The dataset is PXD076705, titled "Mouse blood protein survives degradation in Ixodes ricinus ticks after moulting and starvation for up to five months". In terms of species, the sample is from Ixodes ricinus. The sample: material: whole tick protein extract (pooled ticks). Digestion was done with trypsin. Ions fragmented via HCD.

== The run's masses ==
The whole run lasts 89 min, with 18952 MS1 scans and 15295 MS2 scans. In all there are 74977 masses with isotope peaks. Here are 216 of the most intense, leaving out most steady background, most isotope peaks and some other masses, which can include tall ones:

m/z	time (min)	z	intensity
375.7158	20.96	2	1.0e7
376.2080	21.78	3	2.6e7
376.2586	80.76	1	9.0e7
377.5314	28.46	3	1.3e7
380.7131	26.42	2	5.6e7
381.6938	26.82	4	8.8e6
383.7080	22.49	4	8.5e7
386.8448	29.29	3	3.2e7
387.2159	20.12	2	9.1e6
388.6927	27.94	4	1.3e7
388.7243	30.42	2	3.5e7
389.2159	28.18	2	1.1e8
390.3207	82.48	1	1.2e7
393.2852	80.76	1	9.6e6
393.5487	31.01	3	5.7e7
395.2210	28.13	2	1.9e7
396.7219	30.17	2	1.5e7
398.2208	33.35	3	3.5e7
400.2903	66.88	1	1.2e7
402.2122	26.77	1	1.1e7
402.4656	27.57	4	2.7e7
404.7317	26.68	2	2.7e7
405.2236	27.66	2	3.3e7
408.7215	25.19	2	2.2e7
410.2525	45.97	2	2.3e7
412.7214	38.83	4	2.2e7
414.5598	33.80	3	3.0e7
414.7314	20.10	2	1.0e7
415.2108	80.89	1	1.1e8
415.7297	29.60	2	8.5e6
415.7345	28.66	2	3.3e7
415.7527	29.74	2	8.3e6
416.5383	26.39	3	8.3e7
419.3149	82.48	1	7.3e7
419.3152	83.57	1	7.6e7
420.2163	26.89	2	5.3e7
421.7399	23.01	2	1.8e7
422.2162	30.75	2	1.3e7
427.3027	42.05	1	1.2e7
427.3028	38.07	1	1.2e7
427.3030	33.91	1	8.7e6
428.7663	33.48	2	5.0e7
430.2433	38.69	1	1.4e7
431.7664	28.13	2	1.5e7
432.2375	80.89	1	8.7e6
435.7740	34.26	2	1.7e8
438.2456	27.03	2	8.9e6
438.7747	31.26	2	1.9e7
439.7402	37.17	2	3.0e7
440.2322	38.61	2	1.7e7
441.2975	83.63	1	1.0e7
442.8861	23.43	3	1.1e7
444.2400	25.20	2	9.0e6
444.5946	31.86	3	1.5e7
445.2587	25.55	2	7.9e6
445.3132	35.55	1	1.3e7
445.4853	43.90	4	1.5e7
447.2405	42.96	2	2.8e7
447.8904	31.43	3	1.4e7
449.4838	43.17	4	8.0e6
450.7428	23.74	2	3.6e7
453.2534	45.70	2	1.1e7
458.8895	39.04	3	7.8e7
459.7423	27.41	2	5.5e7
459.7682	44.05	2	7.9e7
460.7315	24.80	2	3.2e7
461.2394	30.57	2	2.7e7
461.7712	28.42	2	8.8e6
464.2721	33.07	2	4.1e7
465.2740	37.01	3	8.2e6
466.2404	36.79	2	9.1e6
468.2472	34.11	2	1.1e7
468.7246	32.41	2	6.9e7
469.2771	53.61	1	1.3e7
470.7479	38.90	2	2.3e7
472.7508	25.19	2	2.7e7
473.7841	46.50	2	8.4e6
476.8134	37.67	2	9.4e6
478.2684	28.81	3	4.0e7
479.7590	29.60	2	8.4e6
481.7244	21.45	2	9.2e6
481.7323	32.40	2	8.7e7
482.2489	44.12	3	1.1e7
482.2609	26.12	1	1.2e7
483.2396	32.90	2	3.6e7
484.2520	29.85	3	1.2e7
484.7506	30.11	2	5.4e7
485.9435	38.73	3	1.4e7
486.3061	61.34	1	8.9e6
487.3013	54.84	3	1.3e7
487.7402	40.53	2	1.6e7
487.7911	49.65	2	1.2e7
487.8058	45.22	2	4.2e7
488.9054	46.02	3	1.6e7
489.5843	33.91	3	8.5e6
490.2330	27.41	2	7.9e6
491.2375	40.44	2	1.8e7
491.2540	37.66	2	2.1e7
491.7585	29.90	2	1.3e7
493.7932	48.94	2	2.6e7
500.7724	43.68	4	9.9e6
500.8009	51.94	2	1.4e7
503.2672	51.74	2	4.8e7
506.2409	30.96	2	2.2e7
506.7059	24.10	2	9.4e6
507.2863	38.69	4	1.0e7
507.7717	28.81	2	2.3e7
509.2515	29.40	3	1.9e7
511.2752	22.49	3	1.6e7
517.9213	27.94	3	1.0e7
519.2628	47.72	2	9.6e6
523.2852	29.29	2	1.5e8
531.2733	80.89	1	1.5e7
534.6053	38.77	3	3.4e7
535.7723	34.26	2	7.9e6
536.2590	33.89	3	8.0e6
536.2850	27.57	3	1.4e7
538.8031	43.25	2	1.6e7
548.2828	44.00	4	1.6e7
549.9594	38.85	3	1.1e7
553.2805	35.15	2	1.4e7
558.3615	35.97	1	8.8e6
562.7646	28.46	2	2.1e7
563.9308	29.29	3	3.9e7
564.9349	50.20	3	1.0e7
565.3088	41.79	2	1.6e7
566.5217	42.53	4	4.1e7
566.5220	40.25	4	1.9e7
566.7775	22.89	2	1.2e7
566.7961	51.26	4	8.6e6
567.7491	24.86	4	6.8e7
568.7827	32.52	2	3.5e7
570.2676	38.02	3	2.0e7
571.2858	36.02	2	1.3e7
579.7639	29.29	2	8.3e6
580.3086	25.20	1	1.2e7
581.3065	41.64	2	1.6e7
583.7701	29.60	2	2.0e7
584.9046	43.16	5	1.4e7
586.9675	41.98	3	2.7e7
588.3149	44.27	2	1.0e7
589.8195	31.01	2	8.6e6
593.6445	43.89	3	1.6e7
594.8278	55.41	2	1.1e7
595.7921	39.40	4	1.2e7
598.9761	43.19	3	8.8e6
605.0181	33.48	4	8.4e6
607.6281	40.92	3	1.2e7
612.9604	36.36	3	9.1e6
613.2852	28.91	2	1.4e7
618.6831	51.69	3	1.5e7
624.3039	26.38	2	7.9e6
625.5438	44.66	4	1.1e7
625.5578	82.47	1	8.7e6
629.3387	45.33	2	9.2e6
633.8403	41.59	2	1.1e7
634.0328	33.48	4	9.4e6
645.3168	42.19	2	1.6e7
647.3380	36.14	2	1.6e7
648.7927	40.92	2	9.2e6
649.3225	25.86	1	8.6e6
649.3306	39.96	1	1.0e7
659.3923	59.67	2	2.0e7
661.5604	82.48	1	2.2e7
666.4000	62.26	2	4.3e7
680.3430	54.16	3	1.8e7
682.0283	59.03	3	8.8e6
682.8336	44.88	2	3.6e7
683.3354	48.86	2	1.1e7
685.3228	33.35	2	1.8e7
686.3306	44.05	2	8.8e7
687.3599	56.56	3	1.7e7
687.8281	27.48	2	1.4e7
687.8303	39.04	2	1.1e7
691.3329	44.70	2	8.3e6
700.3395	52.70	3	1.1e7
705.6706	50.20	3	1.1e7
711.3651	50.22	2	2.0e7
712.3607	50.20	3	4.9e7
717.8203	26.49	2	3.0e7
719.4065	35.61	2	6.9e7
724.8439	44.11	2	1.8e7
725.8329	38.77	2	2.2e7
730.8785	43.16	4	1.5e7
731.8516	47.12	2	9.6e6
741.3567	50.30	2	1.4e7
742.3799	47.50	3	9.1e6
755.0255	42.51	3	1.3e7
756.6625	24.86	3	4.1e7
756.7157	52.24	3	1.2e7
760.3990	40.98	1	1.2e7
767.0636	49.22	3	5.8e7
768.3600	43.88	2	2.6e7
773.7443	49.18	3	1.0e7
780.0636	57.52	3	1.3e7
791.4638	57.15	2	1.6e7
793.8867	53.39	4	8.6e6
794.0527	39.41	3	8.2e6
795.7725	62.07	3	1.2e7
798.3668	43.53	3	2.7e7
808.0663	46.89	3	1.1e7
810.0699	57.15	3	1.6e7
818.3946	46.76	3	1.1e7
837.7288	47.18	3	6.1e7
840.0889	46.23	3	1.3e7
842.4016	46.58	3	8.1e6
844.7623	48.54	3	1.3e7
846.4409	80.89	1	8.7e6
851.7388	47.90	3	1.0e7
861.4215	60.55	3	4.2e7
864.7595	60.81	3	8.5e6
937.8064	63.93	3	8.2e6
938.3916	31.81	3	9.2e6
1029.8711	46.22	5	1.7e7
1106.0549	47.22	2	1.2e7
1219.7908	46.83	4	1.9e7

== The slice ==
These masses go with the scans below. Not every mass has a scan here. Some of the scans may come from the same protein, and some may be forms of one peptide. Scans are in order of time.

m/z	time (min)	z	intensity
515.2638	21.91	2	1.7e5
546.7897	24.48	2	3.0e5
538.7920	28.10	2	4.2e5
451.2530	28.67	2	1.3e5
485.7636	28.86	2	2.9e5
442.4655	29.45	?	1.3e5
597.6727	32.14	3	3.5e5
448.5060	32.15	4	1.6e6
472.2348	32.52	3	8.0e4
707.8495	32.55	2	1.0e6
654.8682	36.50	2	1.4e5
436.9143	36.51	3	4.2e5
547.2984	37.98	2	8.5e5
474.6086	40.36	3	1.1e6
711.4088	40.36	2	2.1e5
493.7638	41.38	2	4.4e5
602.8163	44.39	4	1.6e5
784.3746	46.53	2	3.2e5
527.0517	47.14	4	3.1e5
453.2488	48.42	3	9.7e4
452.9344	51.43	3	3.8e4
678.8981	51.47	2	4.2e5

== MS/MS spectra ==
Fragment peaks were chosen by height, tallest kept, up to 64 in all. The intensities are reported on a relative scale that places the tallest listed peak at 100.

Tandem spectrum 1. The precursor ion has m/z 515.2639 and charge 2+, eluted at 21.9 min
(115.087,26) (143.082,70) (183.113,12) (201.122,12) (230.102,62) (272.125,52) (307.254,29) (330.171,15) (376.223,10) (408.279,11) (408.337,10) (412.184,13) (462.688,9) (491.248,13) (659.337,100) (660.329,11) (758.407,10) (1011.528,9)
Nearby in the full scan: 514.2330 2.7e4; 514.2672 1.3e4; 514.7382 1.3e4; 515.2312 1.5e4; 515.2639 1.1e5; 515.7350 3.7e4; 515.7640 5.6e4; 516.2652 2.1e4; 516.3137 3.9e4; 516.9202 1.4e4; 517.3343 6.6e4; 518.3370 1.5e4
Marked peaks: 376.223 (y3), 491.248 (y4), 659.337 (y6), 330.171 (y6++), 758.407 (y7), 143.082 (b2), 272.125 (b3), 115.087 (a2), 412.184 (internal PADQ)
Ranked matches:
1) AAEVPADQTK, near certain

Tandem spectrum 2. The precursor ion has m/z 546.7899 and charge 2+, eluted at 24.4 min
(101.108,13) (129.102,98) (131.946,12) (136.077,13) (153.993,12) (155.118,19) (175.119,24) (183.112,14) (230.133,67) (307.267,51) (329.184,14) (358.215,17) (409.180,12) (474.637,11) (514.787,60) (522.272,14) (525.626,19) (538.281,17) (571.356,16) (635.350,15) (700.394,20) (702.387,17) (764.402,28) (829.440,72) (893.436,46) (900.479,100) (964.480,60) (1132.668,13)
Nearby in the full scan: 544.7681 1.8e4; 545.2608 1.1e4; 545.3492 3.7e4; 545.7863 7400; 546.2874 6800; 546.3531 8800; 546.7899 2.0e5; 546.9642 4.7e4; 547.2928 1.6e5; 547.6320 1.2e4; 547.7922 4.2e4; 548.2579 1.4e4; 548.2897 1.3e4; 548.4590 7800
Marked peaks: 175.119 (y1), 409.180 (y3), 522.272 (y4), 635.350 (y5), 764.402 (y6), 893.436 (y7), 964.480 (y8), 329.184 (b3), 571.356 (y5-CH4SO), 829.440 (y7-CH4SO), 900.479 (y8-CH4SO), 183.112 (b2-NH3), 101.108 (a1), 514.787 (p-CH4SO++), 538.281 (p-NH3++)
Ranked matches:
1) KAEEILM(+15.99)SR, near certain

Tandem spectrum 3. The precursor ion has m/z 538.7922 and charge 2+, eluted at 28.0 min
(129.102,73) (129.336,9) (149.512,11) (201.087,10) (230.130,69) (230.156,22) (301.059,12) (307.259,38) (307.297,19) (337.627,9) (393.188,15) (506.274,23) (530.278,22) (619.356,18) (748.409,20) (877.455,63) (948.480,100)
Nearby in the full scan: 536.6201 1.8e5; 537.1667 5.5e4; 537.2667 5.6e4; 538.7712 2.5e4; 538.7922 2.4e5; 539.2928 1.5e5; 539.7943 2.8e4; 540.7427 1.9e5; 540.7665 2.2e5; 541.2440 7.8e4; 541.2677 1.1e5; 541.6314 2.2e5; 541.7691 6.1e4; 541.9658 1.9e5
Compared with scan 2, the neutral mass is about 16.00 Da lighter. Moved by the same mass: that scan's y3 to 393.188, y4 to 506.274, y5 to 619.356, y6 to 748.409, y7 to 877.455.
Marked peaks: 393.188 (y3), 506.274 (y4), 619.356 (y5), 748.409 (y6), 877.455 (y7), 948.480 (y8), 530.278 (p-NH3++), 201.087 (internal AE)
Ranked matches:
1) KAEEILMSR, near certain

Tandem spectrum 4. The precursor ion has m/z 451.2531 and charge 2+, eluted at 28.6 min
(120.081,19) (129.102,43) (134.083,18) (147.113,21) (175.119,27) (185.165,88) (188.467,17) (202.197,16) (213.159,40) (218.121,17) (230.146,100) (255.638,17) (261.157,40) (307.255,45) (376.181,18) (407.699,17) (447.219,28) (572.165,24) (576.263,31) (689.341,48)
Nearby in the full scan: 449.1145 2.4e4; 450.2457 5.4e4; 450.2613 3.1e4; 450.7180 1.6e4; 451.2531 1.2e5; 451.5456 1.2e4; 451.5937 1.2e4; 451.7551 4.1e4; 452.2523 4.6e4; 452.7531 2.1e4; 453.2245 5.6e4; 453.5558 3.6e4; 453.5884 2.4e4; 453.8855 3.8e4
Marked peaks: 147.113 (y1), 261.157 (y2), 376.181 (y3), 447.219 (y4), 576.263 (y5), 689.341 (y6), 213.159 (b2), 129.102 (y1-H2O), 185.165 (a2)
Ranked matches:
1) VLLEADNK, near certain

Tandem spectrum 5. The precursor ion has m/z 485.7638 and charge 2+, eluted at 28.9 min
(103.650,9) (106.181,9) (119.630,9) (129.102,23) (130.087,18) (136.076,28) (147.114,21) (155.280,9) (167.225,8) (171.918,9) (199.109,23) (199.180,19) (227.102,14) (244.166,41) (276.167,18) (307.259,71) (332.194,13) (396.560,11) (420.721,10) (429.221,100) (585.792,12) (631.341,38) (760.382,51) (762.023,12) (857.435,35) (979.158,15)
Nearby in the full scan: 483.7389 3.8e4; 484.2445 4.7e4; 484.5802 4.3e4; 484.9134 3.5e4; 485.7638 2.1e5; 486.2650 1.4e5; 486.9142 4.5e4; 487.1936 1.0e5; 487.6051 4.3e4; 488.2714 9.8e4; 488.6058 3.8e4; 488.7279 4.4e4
Marked peaks: 147.114 (y1), 332.194 (y3), 631.341 (y6), 760.382 (y7), 857.435 (y8), 429.221 (y8++), 129.102 (y1-H2O), 130.087 (y1-NH3), 199.109 (internal PE-CO), 227.102 (internal PE)
Ranked matches:
1) LPEGELGQK, near certain

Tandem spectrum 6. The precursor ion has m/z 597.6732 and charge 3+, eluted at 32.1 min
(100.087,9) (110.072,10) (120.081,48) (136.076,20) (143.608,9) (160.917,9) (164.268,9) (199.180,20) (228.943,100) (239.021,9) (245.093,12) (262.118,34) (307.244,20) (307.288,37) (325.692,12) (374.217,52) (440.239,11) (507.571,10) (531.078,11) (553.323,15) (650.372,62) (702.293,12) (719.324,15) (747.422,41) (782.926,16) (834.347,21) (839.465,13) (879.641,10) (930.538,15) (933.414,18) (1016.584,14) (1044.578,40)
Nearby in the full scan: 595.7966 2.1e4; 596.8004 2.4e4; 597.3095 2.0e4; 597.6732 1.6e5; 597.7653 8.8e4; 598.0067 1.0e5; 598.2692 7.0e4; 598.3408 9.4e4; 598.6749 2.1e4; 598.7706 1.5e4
Marked peaks: 440.239 (y4), 553.323 (y5), 650.372 (y6), 325.692 (y6++), 747.422 (y7), 374.217 (y7++), 782.926 (y14++), 839.465 (y15++), 930.538 (b8), 1044.578 (b9), 199.180 (a2), 1016.584 (a9), 110.072 (immonium H), 136.076 (immonium Y)
Ranked matches:
1) IIVRPTYSNPPLHGAR, very likely

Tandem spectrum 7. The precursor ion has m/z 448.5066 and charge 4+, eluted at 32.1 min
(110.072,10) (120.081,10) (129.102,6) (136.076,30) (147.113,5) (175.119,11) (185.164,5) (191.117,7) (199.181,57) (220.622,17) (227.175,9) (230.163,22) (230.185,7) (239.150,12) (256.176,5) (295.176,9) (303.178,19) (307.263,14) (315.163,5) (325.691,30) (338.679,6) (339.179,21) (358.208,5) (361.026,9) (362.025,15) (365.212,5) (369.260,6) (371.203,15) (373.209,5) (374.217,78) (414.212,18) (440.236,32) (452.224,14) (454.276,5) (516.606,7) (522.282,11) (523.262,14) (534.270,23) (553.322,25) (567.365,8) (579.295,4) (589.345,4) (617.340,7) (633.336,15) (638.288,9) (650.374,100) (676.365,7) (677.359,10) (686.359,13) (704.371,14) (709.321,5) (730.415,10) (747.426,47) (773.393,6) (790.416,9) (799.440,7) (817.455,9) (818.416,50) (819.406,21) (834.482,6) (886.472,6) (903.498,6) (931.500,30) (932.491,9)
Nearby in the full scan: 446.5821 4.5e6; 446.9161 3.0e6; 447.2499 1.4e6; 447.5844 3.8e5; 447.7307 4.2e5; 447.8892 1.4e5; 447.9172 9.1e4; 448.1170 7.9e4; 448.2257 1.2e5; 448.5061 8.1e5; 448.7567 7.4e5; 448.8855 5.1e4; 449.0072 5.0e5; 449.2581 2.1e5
Same neutral mass as scan 6, in a different charge state and at about the same time. The peaks in common include that scan's y4, y5, y6, y6++, y7 and y7++.
Marked peaks: 175.119 (y1), 303.178 (y3), 440.236 (y4), 220.622 (y4++), 553.322 (y5), 650.374 (y6), 325.691 (y6++), 747.426 (y7), 374.217 (y7++), 522.282 (y14+++), 227.175 (b2), 199.181 (a2), 256.176 (internal VR), 369.260 (internal IVR), 454.276 (internal VRPT), 110.072 (immonium H), 136.076 (immonium Y)
Ranked matches:
1) IIVRPTYSNPPLHGAR, very likely

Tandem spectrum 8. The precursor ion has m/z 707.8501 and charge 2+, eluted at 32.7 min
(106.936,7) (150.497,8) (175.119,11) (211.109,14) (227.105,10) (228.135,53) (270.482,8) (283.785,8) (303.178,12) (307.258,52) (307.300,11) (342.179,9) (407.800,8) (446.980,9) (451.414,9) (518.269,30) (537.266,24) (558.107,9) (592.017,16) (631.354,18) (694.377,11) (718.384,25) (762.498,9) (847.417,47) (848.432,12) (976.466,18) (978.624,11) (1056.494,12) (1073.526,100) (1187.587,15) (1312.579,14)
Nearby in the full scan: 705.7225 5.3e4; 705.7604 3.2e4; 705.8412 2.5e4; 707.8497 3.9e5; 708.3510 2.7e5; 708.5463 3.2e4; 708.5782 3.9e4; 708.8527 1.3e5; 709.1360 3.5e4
Marked peaks: 175.119 (y1), 303.178 (y3), 518.269 (y5), 631.354 (y6), 718.384 (y7), 976.466 (y9), 1073.526 (y10), 537.266 (y10++), 228.135 (b2), 342.179 (b3), 1056.494 (y10-NH3), 211.109 (b2-NH3), 227.105 (internal PE)
Ranked matches:
1) LNNPEESISQGAR, near certain

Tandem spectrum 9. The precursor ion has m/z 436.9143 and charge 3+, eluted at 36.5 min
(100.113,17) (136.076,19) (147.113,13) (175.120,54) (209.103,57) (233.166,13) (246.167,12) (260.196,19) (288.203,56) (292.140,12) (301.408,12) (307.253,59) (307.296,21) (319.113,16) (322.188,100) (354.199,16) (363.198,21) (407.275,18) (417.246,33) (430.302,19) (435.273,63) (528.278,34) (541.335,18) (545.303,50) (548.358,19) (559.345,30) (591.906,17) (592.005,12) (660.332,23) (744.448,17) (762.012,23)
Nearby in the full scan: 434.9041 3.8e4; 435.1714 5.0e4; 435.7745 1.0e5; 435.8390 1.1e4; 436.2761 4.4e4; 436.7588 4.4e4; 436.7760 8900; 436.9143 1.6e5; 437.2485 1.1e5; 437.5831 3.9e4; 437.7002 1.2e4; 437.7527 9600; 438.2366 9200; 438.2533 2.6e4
Marked peaks: 175.120 (y1), 288.203 (y2), 417.246 (y3), 545.303 (y4), 660.332 (y5), 209.103 (b2), 322.188 (b3), 435.273 (b4), 548.358 (b5), 528.278 (y4-NH3), 407.275 (a4)
Ranked matches:
1) AHLILTDQELR, near certain

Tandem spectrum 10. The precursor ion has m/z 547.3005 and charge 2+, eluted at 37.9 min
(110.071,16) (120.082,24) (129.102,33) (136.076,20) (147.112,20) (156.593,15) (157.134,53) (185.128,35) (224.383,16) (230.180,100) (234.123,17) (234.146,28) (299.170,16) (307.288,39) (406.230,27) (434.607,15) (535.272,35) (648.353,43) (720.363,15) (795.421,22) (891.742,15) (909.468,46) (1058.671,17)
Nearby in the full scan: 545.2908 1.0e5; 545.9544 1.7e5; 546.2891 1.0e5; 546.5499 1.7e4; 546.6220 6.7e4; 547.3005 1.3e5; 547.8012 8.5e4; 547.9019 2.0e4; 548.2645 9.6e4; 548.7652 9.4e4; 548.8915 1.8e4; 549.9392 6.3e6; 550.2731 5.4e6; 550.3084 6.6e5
Marked peaks: 147.112 (y1), 234.146 (y2), 406.230 (y4), 535.272 (y5), 648.353 (y6), 795.421 (y7), 909.468 (y8), 185.128 (b2), 299.170 (b3), 129.102 (y1-H2O), 157.134 (a2), 120.082 (immonium F)
Ranked matches:
1) LANFIETASK, near certain

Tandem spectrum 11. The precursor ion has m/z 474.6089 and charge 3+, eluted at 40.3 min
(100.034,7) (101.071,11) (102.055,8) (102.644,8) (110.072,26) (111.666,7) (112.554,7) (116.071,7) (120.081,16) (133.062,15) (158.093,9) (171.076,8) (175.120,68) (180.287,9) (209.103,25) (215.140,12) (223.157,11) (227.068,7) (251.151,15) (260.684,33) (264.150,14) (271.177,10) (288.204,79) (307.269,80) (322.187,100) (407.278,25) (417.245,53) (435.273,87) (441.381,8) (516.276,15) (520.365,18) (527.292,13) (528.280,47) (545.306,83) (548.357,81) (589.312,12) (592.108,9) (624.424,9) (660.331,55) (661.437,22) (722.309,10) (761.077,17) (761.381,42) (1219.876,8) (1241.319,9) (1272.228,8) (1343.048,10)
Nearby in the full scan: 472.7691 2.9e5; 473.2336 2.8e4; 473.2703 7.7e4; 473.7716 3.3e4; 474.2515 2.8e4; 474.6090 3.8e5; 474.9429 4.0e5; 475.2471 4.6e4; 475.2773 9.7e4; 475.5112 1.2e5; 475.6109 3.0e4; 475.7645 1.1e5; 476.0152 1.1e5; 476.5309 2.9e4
Relative to scan 9, the neutral mass is about 113.08 Da heavier. Recurring here: scan 9's y1, y2, y3, y4 and y5. Moved by the same mass: scan 9's b2 to 322.187 (b3 here), b3 to 435.273 (b4 here), b4 to 548.357 (b5 here), b5 to 661.437 (b6 here).
Marked peaks: 175.120 (y1), 288.204 (y2), 417.245 (y3), 545.306 (y4), 660.331 (y5), 761.381 (y6), 322.187 (b3), 435.273 (b4), 548.357 (b5), 661.437 (b6), 158.093 (y1-NH3), 271.177 (y2-NH3), 527.292 (y4-H2O), 528.280 (y4-NH3), 264.150 (y4-H2O++), 407.278 (a4), 520.365 (a5), 209.103 (internal AH), 215.140 (internal LT), 223.157 (internal HL-CO), 251.151 (internal HL), 101.071 (immonium Q), 102.055 (immonium E), 110.072 (immonium H)
Ranked matches:
1) IAHLILTDQELR, near certain

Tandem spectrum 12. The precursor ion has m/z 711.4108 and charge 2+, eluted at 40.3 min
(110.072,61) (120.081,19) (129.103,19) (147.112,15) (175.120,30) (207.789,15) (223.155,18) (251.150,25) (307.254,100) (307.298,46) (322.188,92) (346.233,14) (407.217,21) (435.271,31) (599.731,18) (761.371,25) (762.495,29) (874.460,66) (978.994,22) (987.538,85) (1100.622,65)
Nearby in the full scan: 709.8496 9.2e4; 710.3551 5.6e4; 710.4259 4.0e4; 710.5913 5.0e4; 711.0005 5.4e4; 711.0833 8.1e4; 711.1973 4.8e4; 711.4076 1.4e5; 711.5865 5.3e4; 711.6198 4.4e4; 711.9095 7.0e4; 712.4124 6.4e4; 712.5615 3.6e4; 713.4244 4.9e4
The same neutral mass as scan 11, at another charge and at about the same time. Recurring here: scan 11's b3, b4, y1 and y6.
Marked peaks: 175.120 (y1), 761.371 (y6), 874.460 (y7), 987.538 (y8), 1100.622 (y9), 322.188 (b3), 435.271 (b4), 762.495 (b7), 223.155 (internal HL-CO), 251.150 (internal HL), 110.072 (immonium H)
Ranked matches:
1) IAHLILTDQELR, near certain

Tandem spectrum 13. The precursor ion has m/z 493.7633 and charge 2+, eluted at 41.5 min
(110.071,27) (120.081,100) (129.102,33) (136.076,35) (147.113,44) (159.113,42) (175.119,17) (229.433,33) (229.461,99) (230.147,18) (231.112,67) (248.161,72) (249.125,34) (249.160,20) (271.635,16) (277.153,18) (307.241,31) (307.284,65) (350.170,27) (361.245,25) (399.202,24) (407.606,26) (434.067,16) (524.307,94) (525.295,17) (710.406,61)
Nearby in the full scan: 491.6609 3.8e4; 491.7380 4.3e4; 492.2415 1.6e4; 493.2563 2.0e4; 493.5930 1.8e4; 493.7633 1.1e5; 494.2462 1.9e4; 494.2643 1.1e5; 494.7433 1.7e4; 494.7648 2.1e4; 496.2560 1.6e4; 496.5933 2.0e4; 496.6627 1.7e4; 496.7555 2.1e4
Marked peaks: 147.113 (y1), 248.161 (y2), 361.245 (y3), 524.307 (y4), 710.406 (y6), 129.102 (y1-H2O), 230.147 (y2-H2O), 249.125 (a2), 249.160 (internal YL-CO), 277.153 (internal YL), 350.170 (internal SVY), 120.081 (immonium F), 136.076 (immonium Y)
Ranked matches:
1) EFSVYLTK, near certain

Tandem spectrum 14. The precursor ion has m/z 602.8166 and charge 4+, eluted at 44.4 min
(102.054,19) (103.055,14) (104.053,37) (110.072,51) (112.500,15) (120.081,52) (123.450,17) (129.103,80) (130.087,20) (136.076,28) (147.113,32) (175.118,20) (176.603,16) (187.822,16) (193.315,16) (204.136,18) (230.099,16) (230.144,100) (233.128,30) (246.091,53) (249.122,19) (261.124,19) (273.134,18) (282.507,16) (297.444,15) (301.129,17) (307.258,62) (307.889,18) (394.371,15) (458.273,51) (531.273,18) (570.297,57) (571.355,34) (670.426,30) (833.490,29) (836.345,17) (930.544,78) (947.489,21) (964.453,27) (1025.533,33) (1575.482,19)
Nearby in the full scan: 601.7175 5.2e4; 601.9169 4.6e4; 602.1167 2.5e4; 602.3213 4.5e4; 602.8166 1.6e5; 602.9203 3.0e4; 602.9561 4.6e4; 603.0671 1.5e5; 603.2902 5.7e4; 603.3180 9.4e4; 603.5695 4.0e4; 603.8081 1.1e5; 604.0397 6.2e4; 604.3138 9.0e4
Marked peaks: 175.118 (y1), 458.273 (y4), 571.355 (y5), 670.426 (y6), 833.490 (y7), 930.544 (y8), 947.489 (y17++), 1025.533 (y19++), 246.091 (b2), 104.053 (immonium M), 136.076 (immonium Y)
Ranked matches:
1) MNLGVGAYRDDTGKPYVLPSVR, very likely

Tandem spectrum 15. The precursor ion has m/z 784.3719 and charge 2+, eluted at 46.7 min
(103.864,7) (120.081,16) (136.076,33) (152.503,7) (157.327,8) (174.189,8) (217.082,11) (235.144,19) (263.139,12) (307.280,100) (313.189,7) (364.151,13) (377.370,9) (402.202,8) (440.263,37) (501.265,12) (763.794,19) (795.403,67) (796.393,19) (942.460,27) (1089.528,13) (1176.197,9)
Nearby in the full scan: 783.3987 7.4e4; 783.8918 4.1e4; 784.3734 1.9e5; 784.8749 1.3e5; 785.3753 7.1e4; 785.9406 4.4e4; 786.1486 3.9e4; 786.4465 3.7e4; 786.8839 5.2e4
Marked peaks: 440.263 (y4), 795.403 (y7), 942.460 (y8), 1089.528 (y9), 263.139 (b2), 235.144 (a2), 217.082 (internal SE), 364.151 (internal SEF), 120.081 (immonium F), 136.076 (immonium Y)
Ranked matches:
1) VYSEFFPEEPPAR, very likely

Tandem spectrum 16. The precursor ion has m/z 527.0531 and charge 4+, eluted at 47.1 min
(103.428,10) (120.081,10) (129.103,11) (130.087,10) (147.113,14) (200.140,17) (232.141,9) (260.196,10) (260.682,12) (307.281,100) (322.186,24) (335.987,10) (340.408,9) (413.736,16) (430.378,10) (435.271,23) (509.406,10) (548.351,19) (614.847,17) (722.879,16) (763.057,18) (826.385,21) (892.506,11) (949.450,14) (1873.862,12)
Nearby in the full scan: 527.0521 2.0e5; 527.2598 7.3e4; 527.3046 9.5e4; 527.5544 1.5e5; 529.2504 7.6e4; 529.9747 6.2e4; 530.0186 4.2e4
Relative to scan 11, the neutral mass is about 683.38 Da heavier. The peaks in common include that scan's b3, b4 and b5.
Marked peaks: 147.113 (y1), 260.196 (y2), 614.847 (y9++), 722.879 (y11++), 892.506 (y14++), 322.186 (b3), 435.271 (b4), 548.351 (b5), 129.103 (y1-H2O), 130.087 (y1-NH3)
Ranked matches:
1) IAHLILTDQELRQQWLK, very likely

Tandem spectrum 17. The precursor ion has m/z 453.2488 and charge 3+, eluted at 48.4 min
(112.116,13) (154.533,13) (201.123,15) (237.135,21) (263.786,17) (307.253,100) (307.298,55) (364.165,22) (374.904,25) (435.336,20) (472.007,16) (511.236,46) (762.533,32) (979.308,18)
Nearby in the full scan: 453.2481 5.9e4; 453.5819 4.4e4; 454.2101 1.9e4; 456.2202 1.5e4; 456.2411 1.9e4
Marked peaks: 364.165 (y3), 511.236 (y4), 237.135 (b2)
Ranked matches:
1) VHLVGIDIFC(+57.02)GK, very likely

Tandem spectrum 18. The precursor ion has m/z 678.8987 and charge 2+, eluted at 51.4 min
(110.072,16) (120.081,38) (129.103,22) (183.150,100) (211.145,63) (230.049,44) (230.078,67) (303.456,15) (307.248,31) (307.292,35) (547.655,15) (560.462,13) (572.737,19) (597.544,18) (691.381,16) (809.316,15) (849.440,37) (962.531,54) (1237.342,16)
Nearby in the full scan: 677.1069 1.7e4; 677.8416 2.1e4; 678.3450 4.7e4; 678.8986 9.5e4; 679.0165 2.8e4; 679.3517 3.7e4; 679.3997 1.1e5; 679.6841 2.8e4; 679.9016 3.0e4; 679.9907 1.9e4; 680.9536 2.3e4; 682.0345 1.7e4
Marked peaks: 691.381 (y6), 849.440 (y8), 962.531 (y9), 129.103 (y1-H2O)
Ranked matches:
1) LAPLLSAGWTTVK, very likely

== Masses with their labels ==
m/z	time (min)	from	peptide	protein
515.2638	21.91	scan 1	AAEVPADQTK	Putative bent (V5I5V1)
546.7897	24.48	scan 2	KAEEILM(+15.99)SR	Aspartate aminotransferase, mitochondrial (V5GX81)
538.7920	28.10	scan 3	KAEEILMSR	Aspartate aminotransferase, mitochondrial (V5GX81)
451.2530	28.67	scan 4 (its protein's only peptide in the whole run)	VLLEADNK	5'-nucleotidase (A0A6B0VEB0) (rests on one peptide)
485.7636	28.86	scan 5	LPEGELGQK	Eukaryotic translation initiation factor 5A (A0A0K8RI59)
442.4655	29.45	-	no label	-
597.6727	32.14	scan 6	IIVRPTYSNPPLHGAR	Aspartate aminotransferase, mitochondrial (V5GX81)
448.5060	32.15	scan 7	IIVRPTYSNPPLHGAR	Aspartate aminotransferase, mitochondrial (V5GX81)
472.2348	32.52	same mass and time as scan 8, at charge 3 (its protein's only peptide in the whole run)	LNNPEESISQGAR	Putative insulin growth factor binding protein (A0A0K8RNJ5) (rests on one peptide)
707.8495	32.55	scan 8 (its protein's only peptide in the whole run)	LNNPEESISQGAR	Putative insulin growth factor binding protein (A0A0K8RNJ5) (rests on one peptide)
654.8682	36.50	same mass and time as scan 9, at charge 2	AHLILTDQELR	Aspartate aminotransferase, mitochondrial (V5GX81)
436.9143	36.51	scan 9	AHLILTDQELR	Aspartate aminotransferase, mitochondrial (V5GX81)
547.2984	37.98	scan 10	LANFIETASK	4a-hydroxytetrahydrobiopterin dehydratase (A0A0K8RRF0)
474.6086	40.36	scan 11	IAHLILTDQELR	Aspartate aminotransferase, mitochondrial (V5GX81)
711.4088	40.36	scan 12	IAHLILTDQELR	Aspartate aminotransferase, mitochondrial (V5GX81)
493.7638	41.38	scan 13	EFSVYLTK	Aspartate aminotransferase, mitochondrial (V5GX81)
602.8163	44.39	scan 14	MNLGVGAYRDDTGKPYVLPSVR	Aspartate aminotransferase, mitochondrial (V5GX81)
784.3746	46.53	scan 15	VYSEFFPEEPPAR	Putative translation initiation inhibitor (A0A0K8RR26)
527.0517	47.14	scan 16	IAHLILTDQELRQQWLK	Aspartate aminotransferase, mitochondrial (V5GX81)
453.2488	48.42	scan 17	VHLVGIDIFC(+57.02)GK	Eukaryotic translation initiation factor 5A (A0A0K8RI59)
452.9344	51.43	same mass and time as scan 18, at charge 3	LAPLLSAGWTTVK	4a-hydroxytetrahydrobiopterin dehydratase (A0A0K8RRF0)
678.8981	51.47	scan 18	LAPLLSAGWTTVK	4a-hydroxytetrahydrobiopterin dehydratase (A0A0K8RRF0)

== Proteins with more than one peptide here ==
- Scans 2, 3, 6, 7, 9, 11, 12, 13, 14 and 16: 7 peptides of Aspartate aminotransferase, mitochondrial (V5GX81). These scans cover residues 23-53, 273-305 and 361-368 of its 405 residues.
- Scans 5 and 17: 2 peptides of Eukaryotic translation initiation factor 5A (A0A0K8RI59). These scans cover residues 56-67 and 115-123 of its 155 residues.
- Scans 10 and 18: 2 peptides of 4a-hydroxytetrahydrobiopterin dehydratase (A0A0K8RRF0). These scans cover residues 68-80 and 143-152 of its 156 residues.